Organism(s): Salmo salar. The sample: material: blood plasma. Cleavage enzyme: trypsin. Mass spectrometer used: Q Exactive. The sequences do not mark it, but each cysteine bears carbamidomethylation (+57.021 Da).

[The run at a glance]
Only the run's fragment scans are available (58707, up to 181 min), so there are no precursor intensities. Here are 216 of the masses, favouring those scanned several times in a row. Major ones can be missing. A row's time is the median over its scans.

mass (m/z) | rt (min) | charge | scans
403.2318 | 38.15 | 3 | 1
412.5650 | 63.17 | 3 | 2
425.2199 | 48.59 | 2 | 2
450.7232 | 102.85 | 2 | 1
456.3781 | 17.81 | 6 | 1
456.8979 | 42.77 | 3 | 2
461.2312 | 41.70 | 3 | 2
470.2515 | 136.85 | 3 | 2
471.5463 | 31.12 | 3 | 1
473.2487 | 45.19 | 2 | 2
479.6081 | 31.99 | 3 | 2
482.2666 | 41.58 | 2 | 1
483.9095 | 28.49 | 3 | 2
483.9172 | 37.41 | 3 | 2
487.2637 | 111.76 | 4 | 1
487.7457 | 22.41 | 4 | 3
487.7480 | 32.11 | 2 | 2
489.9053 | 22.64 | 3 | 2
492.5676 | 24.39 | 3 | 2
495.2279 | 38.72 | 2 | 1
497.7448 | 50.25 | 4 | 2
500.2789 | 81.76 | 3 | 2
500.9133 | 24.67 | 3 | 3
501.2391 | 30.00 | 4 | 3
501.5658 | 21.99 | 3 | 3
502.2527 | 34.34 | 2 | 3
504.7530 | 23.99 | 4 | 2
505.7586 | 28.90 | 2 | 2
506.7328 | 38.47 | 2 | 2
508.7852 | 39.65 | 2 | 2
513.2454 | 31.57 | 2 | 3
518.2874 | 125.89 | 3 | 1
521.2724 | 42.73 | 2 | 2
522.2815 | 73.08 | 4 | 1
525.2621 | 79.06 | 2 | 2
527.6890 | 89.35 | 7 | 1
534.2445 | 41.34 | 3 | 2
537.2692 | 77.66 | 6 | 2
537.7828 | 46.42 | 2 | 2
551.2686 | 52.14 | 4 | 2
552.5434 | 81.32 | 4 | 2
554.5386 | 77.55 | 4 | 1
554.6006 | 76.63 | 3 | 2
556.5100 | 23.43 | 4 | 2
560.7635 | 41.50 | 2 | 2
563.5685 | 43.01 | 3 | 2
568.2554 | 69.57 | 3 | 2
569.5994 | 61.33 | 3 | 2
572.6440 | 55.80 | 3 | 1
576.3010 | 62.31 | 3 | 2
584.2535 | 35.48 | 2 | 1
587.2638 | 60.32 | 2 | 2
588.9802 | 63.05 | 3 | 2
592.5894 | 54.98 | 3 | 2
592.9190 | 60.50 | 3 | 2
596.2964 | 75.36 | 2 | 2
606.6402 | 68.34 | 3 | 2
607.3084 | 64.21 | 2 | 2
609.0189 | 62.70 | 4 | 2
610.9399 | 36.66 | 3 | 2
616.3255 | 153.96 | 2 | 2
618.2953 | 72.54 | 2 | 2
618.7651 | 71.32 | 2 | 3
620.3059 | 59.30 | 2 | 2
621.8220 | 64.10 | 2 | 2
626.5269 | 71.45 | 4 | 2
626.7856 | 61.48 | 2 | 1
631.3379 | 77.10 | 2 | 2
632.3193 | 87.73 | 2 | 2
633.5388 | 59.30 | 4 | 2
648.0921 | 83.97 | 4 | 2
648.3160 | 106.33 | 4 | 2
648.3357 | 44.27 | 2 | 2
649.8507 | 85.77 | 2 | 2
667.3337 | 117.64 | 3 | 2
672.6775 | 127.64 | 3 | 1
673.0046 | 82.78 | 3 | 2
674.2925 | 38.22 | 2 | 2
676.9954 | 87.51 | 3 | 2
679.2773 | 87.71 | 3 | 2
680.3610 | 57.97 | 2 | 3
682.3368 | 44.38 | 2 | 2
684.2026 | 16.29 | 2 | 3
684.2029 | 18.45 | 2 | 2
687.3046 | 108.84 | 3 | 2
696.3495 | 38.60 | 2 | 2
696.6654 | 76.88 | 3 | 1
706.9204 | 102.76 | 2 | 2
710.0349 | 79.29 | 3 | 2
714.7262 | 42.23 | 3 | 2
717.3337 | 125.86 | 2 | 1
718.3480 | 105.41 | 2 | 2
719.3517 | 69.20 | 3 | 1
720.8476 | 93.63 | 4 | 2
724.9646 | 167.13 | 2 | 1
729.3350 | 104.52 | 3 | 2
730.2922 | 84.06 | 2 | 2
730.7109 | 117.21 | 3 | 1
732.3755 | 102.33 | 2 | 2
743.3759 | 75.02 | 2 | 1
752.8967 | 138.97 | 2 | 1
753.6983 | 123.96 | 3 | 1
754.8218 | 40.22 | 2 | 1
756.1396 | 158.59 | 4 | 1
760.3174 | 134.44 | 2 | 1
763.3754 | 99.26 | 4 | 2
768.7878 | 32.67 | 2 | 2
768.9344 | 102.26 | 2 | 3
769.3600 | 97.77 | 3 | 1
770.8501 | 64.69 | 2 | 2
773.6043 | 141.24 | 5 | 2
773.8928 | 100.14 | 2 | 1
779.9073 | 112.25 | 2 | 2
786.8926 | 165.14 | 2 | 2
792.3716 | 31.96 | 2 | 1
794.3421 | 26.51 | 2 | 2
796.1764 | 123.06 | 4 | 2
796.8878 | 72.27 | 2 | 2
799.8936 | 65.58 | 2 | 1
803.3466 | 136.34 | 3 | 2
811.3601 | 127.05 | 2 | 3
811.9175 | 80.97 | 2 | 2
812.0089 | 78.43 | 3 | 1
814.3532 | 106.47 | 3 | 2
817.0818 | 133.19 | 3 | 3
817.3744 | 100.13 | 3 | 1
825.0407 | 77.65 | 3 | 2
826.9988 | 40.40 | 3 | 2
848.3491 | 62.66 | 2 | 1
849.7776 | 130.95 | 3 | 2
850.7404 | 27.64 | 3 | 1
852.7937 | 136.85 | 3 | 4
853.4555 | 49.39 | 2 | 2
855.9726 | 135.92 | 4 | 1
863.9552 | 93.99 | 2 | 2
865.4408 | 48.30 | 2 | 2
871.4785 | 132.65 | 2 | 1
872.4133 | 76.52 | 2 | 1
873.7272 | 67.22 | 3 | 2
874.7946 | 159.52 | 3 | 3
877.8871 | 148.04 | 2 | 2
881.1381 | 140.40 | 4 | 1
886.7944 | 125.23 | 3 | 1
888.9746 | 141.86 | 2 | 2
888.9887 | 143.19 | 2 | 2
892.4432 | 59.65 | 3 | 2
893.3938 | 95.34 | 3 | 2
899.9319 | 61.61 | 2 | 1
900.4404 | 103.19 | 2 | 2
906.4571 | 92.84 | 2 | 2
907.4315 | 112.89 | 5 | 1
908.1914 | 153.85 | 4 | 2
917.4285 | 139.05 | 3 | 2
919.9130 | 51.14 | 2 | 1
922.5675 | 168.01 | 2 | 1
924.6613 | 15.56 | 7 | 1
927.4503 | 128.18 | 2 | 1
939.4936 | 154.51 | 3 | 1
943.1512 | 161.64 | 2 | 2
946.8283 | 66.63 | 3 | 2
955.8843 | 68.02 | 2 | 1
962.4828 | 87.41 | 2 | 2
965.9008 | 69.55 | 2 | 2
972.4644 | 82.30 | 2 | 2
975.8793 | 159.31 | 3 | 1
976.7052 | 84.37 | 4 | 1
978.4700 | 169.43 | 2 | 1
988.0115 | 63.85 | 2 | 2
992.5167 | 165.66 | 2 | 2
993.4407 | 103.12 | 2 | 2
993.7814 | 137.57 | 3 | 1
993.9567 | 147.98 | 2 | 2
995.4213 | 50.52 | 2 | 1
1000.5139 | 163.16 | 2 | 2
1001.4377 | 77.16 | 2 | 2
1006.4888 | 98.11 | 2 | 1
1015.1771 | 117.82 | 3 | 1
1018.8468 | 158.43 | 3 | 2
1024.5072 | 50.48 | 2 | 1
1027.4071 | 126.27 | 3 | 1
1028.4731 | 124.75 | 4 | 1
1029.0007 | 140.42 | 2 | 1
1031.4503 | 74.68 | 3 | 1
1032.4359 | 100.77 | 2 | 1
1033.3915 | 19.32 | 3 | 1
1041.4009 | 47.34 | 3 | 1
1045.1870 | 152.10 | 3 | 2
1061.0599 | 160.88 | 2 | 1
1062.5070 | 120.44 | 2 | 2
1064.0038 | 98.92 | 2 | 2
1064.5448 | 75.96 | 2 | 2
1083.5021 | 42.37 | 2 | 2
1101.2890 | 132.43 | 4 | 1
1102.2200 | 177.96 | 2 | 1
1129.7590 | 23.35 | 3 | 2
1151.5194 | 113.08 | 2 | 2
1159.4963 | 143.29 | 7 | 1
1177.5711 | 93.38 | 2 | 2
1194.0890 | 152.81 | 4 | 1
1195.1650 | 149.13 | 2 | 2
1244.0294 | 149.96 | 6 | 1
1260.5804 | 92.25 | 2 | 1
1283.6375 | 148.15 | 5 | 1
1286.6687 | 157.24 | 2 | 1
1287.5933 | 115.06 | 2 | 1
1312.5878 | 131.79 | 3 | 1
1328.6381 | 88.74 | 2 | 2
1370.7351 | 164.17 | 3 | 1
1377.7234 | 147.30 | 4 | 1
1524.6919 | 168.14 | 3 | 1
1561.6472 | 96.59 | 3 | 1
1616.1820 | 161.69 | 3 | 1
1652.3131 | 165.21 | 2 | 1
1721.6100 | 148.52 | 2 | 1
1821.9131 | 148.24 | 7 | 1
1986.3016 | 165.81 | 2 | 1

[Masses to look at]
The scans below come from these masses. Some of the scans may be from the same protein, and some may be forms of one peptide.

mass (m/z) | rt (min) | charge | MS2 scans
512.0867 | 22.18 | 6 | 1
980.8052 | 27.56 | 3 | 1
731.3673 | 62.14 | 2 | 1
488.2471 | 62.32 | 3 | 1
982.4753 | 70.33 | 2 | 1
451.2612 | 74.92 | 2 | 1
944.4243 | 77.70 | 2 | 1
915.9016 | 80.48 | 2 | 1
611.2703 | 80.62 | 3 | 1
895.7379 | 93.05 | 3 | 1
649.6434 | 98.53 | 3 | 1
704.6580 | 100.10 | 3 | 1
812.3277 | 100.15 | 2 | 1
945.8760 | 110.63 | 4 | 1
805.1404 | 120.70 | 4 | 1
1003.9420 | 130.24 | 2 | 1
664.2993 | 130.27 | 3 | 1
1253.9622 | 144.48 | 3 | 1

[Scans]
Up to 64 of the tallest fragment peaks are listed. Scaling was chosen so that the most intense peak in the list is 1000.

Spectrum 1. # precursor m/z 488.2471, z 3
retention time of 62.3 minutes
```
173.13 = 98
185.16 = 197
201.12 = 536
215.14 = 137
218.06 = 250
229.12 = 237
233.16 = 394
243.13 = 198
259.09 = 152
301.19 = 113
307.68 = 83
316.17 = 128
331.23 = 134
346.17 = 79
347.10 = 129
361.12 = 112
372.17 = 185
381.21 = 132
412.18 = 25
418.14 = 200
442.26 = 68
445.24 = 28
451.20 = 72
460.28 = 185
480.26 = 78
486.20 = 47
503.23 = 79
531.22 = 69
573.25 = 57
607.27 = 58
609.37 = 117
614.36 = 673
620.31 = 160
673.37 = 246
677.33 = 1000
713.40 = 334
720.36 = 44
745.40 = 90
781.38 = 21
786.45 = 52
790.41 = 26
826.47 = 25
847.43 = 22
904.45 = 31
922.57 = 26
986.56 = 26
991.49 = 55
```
Rank 1: IEEVSGGLGCEALK via the M+1 peak, 99%
Identified fragments:
331.23  y3
460.28  y4
620.31  y5
677.33  y6
790.41  y7
847.43  y8
904.45  y9
991.49  y10
243.13  b2
372.17  b3
442.26  y4-H2O
215.14  a2
347.10  internal GCE
361.12  internal CEA
418.14  internal GCEA

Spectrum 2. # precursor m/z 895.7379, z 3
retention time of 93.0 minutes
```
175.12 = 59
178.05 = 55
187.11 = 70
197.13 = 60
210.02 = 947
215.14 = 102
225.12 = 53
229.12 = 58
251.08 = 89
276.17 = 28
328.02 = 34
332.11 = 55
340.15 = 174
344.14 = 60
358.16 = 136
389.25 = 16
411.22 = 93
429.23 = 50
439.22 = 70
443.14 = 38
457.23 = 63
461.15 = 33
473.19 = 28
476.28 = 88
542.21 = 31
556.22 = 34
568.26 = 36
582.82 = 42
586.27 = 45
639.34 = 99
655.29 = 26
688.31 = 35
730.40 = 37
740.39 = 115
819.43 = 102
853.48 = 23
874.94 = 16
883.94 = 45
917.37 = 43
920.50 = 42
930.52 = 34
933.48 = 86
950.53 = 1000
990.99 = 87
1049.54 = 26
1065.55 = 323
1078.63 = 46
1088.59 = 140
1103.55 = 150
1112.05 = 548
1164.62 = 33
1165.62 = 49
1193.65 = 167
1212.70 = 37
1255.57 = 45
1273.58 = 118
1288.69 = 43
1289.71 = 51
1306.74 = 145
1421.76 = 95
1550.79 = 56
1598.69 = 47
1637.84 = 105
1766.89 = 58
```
Rank 1: DTDLEEERRDSMGSDFLFPNPGR via the M+2 peak, 25%
Identified fragments:
175.12  y1
990.99  y17^2+
332.11  b3
556.22  b5-H2O

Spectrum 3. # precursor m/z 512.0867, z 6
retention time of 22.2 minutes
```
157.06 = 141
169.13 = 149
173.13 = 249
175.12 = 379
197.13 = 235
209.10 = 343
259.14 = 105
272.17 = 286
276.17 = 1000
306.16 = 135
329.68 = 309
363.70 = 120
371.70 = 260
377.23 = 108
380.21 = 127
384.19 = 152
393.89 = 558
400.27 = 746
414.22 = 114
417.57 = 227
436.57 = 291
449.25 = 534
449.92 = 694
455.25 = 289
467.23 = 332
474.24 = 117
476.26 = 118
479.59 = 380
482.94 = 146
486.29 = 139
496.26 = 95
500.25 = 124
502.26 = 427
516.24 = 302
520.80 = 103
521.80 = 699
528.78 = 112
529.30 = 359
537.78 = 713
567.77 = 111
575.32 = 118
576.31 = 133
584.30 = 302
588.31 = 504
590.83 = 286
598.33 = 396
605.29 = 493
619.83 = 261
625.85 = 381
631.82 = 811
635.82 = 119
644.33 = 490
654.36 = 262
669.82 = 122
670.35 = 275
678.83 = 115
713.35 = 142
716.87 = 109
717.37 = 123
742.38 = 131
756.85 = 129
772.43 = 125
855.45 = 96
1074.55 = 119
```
Rank 1: VTGTHFKPSTSGSSSSSGLSTGSGTKDEPRK, 90%
Identified fragments:
400.27  y3
529.30  y4
644.33  y5
772.43  y6
1074.55  y10
537.78  y10^2+
588.31  y11^2+
631.82  y12^2+
716.87  y14^2+
496.26  b5
528.78  b10^2+
713.35  b23^3+
855.45  y7-H2O
635.82  b13-NH3^2+
678.83  b14-H2O^2+
173.13  a2
717.37  y14^2+ 13C

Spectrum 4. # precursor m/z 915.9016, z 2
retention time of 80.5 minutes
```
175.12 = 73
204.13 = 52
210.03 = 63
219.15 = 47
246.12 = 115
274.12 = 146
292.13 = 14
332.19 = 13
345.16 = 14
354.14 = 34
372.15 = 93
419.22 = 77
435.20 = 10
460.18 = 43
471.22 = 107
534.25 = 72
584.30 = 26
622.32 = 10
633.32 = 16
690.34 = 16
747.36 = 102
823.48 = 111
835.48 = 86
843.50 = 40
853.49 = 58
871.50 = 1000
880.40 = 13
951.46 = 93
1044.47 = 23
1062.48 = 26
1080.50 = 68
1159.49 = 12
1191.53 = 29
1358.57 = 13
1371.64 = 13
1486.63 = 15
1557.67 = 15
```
Rank 1: SWADYQEGFGGVDSQGK, 99%
Identified fragments:
204.13  y2
332.19  y3
419.22  y4
534.25  y5
633.32  y6
690.34  y7
747.36  y8
951.46  y10
1080.50  y11
1486.63  y14
1557.67  y15
274.12  b2
345.16  b3
460.18  b4
1062.48  y11-H2O
1191.53  y12-NH3
246.12  a2

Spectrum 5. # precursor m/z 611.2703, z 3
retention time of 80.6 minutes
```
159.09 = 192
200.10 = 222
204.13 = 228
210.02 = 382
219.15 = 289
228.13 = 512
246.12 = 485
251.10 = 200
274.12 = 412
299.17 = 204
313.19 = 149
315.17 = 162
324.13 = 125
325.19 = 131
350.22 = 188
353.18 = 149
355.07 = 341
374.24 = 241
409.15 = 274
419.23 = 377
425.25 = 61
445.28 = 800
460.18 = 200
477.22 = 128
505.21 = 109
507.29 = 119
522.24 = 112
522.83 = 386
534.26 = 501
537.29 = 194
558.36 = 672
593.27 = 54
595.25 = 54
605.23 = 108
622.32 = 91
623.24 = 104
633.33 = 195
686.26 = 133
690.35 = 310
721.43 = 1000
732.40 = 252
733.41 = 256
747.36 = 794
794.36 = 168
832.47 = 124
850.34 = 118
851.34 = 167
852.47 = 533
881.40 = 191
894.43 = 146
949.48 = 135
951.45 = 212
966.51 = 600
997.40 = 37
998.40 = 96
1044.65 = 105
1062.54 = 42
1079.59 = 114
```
Rank 1: SWADYQEGFGGVDSQGK via the M+1 peak, 99%
Identified fragments:
204.13  y2
419.23  y4
534.26  y5
690.35  y7
747.36  y8
894.43  y9
951.45  y10
274.12  b2
460.18  b4
623.24  b5
315.17  y3-NH3
605.23  b5-H2O
246.12  a2
595.25  a5
159.09  imm W

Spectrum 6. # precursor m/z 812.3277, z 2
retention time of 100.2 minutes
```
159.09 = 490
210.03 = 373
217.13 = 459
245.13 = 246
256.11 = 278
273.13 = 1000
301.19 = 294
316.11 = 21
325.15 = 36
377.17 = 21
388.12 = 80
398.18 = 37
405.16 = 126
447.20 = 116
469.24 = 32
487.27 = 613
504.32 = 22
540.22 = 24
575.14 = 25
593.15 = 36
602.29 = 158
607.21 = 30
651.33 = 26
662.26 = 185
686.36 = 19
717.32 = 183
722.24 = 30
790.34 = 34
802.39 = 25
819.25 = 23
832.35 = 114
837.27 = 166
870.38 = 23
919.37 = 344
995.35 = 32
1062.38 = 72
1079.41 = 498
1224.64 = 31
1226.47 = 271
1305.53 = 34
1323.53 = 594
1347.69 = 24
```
Rank 1: NWPFCSDDDWGPK, 99%
Identified fragments:
301.19  y3
487.27  y4
602.29  y5
717.32  y6
832.35  y7
919.37  y8
1079.41  y9
1226.47  y10
1323.53  y11
662.26  y11^2+
398.18  b3
1062.38  y9-NH3
1305.53  y11-H2O
273.13  a2
217.13  internal PF-CO
245.13  internal PF
405.16  internal PFC
722.24  internal PFCSDD
159.09  imm W

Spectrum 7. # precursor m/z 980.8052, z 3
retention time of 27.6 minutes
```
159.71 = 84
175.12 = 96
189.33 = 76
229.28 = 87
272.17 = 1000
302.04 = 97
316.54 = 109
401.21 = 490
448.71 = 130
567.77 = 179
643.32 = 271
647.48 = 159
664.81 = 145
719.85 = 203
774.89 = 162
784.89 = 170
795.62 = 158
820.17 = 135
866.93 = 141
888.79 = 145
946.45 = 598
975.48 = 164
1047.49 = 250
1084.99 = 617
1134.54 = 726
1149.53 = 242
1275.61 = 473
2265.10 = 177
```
Rank 1: VTGTHFKPSTSGSSSSSGLSTGSGTKDEPR via the M+1 peak, 90%
Identified fragments:
175.12  y1
272.17  y2
401.21  y3
946.45  y9
1047.49  y10
1134.54  y11
567.77  y11^2+
1084.99  y23^2+
643.32  b6

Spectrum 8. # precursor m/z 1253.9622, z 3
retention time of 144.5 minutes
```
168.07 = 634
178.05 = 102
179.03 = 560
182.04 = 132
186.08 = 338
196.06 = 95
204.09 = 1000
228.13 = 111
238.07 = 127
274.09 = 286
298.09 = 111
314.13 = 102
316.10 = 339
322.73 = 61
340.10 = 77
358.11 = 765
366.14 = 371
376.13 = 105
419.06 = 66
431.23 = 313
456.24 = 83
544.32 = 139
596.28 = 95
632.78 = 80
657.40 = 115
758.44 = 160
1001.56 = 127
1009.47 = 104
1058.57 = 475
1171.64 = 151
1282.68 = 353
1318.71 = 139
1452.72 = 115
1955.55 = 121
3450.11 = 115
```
Rank 1: INPSASLSSPPLNGVVEVYCDQGGFLGGWTLIQQR, 90%
Identified fragments:
431.23  y3
544.32  y4
657.40  y5
758.44  y6
1001.56  y8
1058.57  y9
1171.64  y10
1318.71  y11
228.13  b2
456.24  internal PSASL

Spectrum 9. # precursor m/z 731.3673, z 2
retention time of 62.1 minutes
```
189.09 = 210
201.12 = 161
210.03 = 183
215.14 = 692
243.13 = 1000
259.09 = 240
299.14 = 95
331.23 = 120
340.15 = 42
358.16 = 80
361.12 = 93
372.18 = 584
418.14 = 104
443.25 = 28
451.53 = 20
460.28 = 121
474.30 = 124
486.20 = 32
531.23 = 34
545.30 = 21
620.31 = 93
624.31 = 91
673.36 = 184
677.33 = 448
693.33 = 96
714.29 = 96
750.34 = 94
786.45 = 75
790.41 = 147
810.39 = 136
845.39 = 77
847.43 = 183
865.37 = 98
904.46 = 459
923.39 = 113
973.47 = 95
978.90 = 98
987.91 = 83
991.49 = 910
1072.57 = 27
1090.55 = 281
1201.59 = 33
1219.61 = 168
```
Rank 1: IEEVSGGLGCEALK, 99%
Identified fragments:
331.23  y3
460.28  y4
620.31  y5
677.33  y6
790.41  y7
847.43  y8
904.46  y9
991.49  y10
1090.55  y11
1219.61  y12
243.13  b2
372.18  b3
443.25  y4-NH3
1201.59  y12-H2O
215.14  a2
259.09  internal EE
340.15  internal EEV-H2O
358.16  internal EEV
361.12  internal CEA
418.14  internal GCEA

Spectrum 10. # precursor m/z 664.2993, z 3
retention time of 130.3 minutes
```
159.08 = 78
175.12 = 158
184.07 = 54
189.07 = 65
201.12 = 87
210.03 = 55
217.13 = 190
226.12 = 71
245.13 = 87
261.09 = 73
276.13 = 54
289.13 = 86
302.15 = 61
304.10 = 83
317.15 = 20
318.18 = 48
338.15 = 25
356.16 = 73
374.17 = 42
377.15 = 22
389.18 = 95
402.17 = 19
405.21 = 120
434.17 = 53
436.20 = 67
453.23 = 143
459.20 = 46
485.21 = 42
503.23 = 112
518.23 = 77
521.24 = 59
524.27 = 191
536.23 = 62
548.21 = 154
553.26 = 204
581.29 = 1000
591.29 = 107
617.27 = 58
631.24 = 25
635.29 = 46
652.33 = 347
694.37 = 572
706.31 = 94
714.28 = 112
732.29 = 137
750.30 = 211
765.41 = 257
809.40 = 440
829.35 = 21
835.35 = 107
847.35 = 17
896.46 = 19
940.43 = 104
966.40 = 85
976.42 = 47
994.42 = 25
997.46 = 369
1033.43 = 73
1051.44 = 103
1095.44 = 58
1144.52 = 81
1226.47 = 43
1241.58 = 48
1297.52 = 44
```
Rank 1: TGGTGFGGDPFGMDLGAFMR, 99%
Identified fragments:
175.12  y1
453.23  y3
524.27  y4
581.29  y5
694.37  y6
809.40  y7
940.43  y8
997.46  y9
1144.52  y10
1241.58  y11
159.08  b2
317.15  b4
374.17  b5
521.24  b6
750.30  b9
847.35  b10
994.42  b11
1051.44  b12
1297.52  b14
289.13  y2-NH3
436.20  y3-NH3
356.16  b5-H2O
503.23  b6-H2O
617.27  b8-H2O
732.29  b9-H2O
829.35  b10-H2O
976.42  b11-H2O
1033.43  b12-H2O
189.07  internal GM
217.13  internal PF-CO
245.13  internal PF
276.13  internal GAF
302.15  internal PFG
304.10  internal GMD
377.15  internal FGGD
548.21  internal PFGMD

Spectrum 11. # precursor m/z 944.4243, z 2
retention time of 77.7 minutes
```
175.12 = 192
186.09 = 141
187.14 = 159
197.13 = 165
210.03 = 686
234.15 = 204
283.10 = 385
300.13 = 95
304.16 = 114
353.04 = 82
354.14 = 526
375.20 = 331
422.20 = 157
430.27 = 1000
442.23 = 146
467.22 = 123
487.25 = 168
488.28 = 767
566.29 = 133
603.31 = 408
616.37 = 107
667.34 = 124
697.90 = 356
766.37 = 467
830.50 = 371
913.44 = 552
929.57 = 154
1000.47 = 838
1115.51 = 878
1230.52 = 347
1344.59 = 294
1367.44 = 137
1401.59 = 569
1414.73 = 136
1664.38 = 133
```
Rank 1: LTSNAGNDN[Deamidated]SFYDLAER, 99%
Identified fragments:
175.12  y1
304.16  y2
375.20  y3
488.28  y4
603.31  y5
766.37  y6
913.44  y7
1000.47  y8
1115.51  y9
1230.52  y10
1344.59  y11
1401.59  y12
487.25  b5
197.13  b2-H2O
187.14  a2
186.09  internal NA

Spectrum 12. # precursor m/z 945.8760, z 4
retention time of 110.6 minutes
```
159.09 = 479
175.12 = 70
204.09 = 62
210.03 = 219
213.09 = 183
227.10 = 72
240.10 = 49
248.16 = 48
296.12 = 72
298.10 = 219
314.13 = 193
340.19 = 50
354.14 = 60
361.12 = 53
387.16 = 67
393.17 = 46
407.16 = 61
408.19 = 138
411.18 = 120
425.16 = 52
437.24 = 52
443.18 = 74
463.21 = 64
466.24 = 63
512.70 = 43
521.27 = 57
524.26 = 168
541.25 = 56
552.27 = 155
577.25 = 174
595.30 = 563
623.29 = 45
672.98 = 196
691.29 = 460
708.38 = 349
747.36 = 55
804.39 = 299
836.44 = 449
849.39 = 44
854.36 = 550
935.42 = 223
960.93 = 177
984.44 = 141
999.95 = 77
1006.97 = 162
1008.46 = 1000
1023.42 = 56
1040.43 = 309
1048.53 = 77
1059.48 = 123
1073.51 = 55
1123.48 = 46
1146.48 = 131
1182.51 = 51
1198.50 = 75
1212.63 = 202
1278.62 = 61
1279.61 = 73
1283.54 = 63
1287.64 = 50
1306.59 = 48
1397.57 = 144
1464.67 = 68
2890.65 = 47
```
Rank 1: FSTFDKDNDQWEESCAEMYGGGWWYNNCQR, 90%
Identified fragments:
175.12  y1
463.21  y3
577.25  y4
691.29  y5
854.36  y6
1040.43  y7
1283.54  y9
1397.57  y11
1198.50  b10
1023.42  y7-NH3
361.12  internal CAE
159.09  imm W

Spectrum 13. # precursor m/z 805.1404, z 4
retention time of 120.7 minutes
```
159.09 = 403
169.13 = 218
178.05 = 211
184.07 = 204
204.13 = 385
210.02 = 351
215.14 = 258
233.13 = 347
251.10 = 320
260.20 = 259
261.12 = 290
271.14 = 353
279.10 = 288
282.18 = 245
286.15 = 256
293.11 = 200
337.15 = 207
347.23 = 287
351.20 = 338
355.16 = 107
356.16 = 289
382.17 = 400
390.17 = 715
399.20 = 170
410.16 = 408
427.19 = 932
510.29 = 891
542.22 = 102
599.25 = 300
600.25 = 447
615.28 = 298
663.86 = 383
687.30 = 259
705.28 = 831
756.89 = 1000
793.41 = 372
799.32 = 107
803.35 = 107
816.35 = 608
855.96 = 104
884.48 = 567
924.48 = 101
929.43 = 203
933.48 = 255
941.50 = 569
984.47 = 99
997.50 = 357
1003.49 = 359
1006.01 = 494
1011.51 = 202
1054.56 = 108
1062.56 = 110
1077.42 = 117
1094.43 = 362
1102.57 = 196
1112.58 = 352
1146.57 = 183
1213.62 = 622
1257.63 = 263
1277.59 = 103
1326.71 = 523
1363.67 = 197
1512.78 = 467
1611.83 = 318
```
Rank 1: YDPGSNAPYEIENGVVWLTYRPADYSLK, 99%
Identified fragments:
260.20  y2
347.23  y3
510.29  y4
793.41  y7
1112.58  y9
1213.62  y10
1326.71  y11
663.86  y11^2+
1512.78  y12
756.89  y12^2+
855.96  y14^2+
884.48  y15^2+
941.50  y16^2+
1006.01  y17^2+
1062.56  y18^2+
279.10  b2
705.28  b7
997.50  y17-NH3^2+
1077.42  b10-NH3
251.10  a2
215.14  internal LT
233.13  internal PY-CO
261.12  internal PY
271.14  internal NGV
286.15  internal VW
293.11  internal YE
356.16  internal PGSN
390.17  internal PYE
427.19  internal PGSNA
159.09  imm W

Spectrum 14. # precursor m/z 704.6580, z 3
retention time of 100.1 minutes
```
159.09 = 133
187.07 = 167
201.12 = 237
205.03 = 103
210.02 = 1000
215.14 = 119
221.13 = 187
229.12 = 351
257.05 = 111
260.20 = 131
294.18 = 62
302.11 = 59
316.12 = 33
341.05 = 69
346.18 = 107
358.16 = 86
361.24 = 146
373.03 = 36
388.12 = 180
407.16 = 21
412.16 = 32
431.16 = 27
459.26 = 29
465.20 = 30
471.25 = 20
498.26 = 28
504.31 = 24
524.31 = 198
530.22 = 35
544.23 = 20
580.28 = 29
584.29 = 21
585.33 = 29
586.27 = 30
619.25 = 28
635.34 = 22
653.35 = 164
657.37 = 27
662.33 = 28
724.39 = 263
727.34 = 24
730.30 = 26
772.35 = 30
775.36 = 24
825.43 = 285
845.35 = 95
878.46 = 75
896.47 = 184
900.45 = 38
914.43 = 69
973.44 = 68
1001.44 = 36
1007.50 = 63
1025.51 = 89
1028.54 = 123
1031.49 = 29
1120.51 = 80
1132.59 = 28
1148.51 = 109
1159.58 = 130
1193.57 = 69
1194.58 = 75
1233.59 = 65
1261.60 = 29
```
Rank 1: VELEDWEGEEATAEYTLK, 99%
Identified fragments:
260.20  y2
361.24  y3
524.31  y4
653.35  y5
724.39  y6
825.43  y7
896.47  y8
1025.51  y9
229.12  b2
471.25  b4
586.27  b5
772.35  b6
635.34  y5-H2O
878.46  y8-H2O
1007.50  y9-H2O
1193.57  y11-H2O
201.12  a2
358.16  internal LED
431.16  internal EDW
465.20  internal TAEY
159.09  imm W
1194.58  y11-H2O 13C

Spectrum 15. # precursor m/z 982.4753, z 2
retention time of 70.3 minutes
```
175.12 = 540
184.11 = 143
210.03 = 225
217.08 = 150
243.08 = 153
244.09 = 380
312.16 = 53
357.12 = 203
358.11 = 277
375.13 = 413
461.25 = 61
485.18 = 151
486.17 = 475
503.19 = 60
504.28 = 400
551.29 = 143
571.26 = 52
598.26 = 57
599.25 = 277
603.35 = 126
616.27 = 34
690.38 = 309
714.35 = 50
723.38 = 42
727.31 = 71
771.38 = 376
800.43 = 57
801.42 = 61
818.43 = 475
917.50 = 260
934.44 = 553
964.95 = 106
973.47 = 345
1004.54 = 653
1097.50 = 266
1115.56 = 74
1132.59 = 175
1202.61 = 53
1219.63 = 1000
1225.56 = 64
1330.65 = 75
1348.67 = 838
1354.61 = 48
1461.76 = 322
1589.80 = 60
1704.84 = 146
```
Rank 1: QMDQLESQSVQSVETVR, 99%
Identified fragments:
175.12  y1
504.28  y4
603.35  y5
690.38  y6
818.43  y7
917.50  y8
1004.54  y9
1132.59  y10
1219.63  y11
1348.67  y12
1461.76  y13
1589.80  y14
1704.84  y15
375.13  b3
503.19  b4
616.27  b5
800.43  y7-H2O
801.42  y7-NH3
1115.56  y10-NH3
1202.61  y11-NH3
1330.65  y12-H2O
243.08  b2-NH3
357.12  b3-H2O
358.11  b3-NH3
485.18  b4-H2O
486.17  b4-NH3
598.26  b5-H2O
599.25  b5-NH3
727.31  b6-H2O
973.47  parent-H2O^2+
217.08  internal ES
244.09  internal DQ

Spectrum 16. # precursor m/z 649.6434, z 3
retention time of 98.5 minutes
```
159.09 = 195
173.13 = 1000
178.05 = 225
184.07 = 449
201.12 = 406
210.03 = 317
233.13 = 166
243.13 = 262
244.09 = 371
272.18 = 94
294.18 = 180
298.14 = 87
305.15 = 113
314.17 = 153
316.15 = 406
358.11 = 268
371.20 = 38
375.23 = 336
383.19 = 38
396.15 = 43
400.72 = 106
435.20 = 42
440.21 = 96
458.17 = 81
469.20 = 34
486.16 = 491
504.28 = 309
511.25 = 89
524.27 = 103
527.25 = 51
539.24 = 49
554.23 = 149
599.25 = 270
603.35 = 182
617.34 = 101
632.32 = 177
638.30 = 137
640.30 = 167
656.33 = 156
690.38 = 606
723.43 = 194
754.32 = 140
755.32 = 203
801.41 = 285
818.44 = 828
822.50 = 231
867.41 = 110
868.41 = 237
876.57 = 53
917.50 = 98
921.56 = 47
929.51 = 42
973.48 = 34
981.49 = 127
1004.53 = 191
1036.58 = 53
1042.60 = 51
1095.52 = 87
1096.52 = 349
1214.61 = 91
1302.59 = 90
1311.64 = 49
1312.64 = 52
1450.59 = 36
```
Relative to scan 15, the neutral mass is about 17.03 Da lighter. The peaks in common include scan 15's y4, y5, y6, y7, y8 and y9. Moved by the same mass: scan 15's b3 to 358.11, b4 to 486.16, b5 to 599.25.
Rank 1: [Gln->pyro-Glu]-QMDQLESQSVQSVETVR, 99%
Identified fragments:
375.23  y3
504.28  y4
603.35  y5
690.38  y6
818.44  y7
917.50  y8
1004.53  y9
358.11  b3
486.16  b4
599.25  b5
801.41  y7-NH3
400.72  y7-H2O^2+
458.17  a4
Probably mixed in: SIDLLDDTEFK (2+, m/z 648.32): b2 201.12, y2 294.18, b3 316.15, y4 524.27, y6 754.32, y7 867.41, y9 1095.52

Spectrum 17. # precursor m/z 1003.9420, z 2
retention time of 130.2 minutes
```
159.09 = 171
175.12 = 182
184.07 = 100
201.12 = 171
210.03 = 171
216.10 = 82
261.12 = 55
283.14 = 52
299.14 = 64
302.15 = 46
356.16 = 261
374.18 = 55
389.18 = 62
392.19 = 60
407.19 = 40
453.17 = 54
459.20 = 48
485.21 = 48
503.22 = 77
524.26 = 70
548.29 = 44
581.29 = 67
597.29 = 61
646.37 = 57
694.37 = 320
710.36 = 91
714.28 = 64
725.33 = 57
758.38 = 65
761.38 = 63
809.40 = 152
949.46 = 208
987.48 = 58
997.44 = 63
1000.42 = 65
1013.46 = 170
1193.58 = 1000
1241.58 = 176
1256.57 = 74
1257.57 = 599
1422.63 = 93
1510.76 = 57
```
Relative to scan 10, this peptide measures about 15.99 Da heavier. Shared peaks include scan 10's y1, y4, y5, y6 and y7. Shifted by that mass: that scan's y9 to 1013.46, y11 to 1257.57.
Rank 1: TGGTGFGGDPFGM[Oxidation]DLGAFMR, 90%
Identified fragments:
175.12  y1
524.26  y4
581.29  y5
694.37  y6
809.40  y7
1013.46  y9
1257.57  y11
216.10  b3
949.46  y9-CH4SO
299.14  b4-H2O
356.16  b5-H2O
503.22  b6-H2O

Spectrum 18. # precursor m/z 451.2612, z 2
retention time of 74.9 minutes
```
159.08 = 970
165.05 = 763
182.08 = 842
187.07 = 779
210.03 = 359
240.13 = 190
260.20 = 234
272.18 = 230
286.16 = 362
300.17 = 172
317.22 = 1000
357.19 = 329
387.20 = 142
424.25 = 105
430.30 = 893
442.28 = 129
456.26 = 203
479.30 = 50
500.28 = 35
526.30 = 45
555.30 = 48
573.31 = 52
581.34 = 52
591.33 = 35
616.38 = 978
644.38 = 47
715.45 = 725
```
Rank 1: GEVWLGLK, 99%
Identified fragments:
260.20  y2
317.22  y3
430.30  y4
616.38  y5
715.45  y6
187.07  b2
159.08  a2
272.18  internal WL-CO
286.16  internal VW
300.17  internal WL
357.19  internal WLG
456.26  internal VWLG

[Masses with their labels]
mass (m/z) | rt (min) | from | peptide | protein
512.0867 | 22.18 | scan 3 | VTGTHFKPSTSGSSSSSGLSTGSGTKDEPRK | fga
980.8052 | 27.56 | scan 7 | VTGTHFKPSTSGSSSSSGLSTGSGTKDEPR via the M+1 peak | fga
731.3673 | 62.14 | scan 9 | IEEVSGGLGCEALK | fga
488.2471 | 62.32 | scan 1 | IEEVSGGLGCEALK via the M+1 peak | fga
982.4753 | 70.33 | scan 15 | QMDQLESQSVQSVETVR | fga
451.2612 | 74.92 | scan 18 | GEVWLGLK | fga
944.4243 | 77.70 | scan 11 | LTSNAGNDN[Deamidated]SFYDLAER | fga
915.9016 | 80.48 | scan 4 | SWADYQEGFGGVDSQGK | fga
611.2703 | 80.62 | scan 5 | SWADYQEGFGGVDSQGK via the M+1 peak | fga
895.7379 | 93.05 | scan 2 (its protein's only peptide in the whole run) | DTDLEEERRDSMGSDFLFPNPGR via the M+2 peak (only a guess) | Gap junction protein (A0A1S3MEX6), if the peptide is right (rests on one peptide)
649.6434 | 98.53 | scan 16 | [Gln->pyro-Glu]-QMDQLESQSVQSVETVR | fga
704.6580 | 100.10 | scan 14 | VELEDWEGEEATAEYTLK | fga
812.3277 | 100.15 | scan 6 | NWPFCSDDDWGPK | fga
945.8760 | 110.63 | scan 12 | FSTFDKDNDQWEESCAEMYGGGWWYNNCQR | fga
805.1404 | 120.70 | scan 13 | YDPGSNAPYEIENGVVWLTYRPADYSLK | fga
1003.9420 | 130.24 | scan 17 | TGGTGFGGDPFGM[Oxidation]DLGAFMR | fga
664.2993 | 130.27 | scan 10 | TGGTGFGGDPFGMDLGAFMR | fga
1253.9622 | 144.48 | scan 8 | INPSASLSSPPLNGVVEVYCDQGGFLGGWTLIQQR | fga

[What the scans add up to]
- Scans 1, 3, 4, 5, 6, 7, 8, 9, 10, 11, 12, 13, 14, 15, 16, 17 and 18: 13 peptides of Fibrinogen alpha chain isoform X1 (fga, A0A1S3SBW9). These scans cover residues 48-60, 114-130, 200-216, 274-304, 374-387, 442-461, 511-545, 555-579, 593-610, 659-688 and 701-728 of its 740 residues.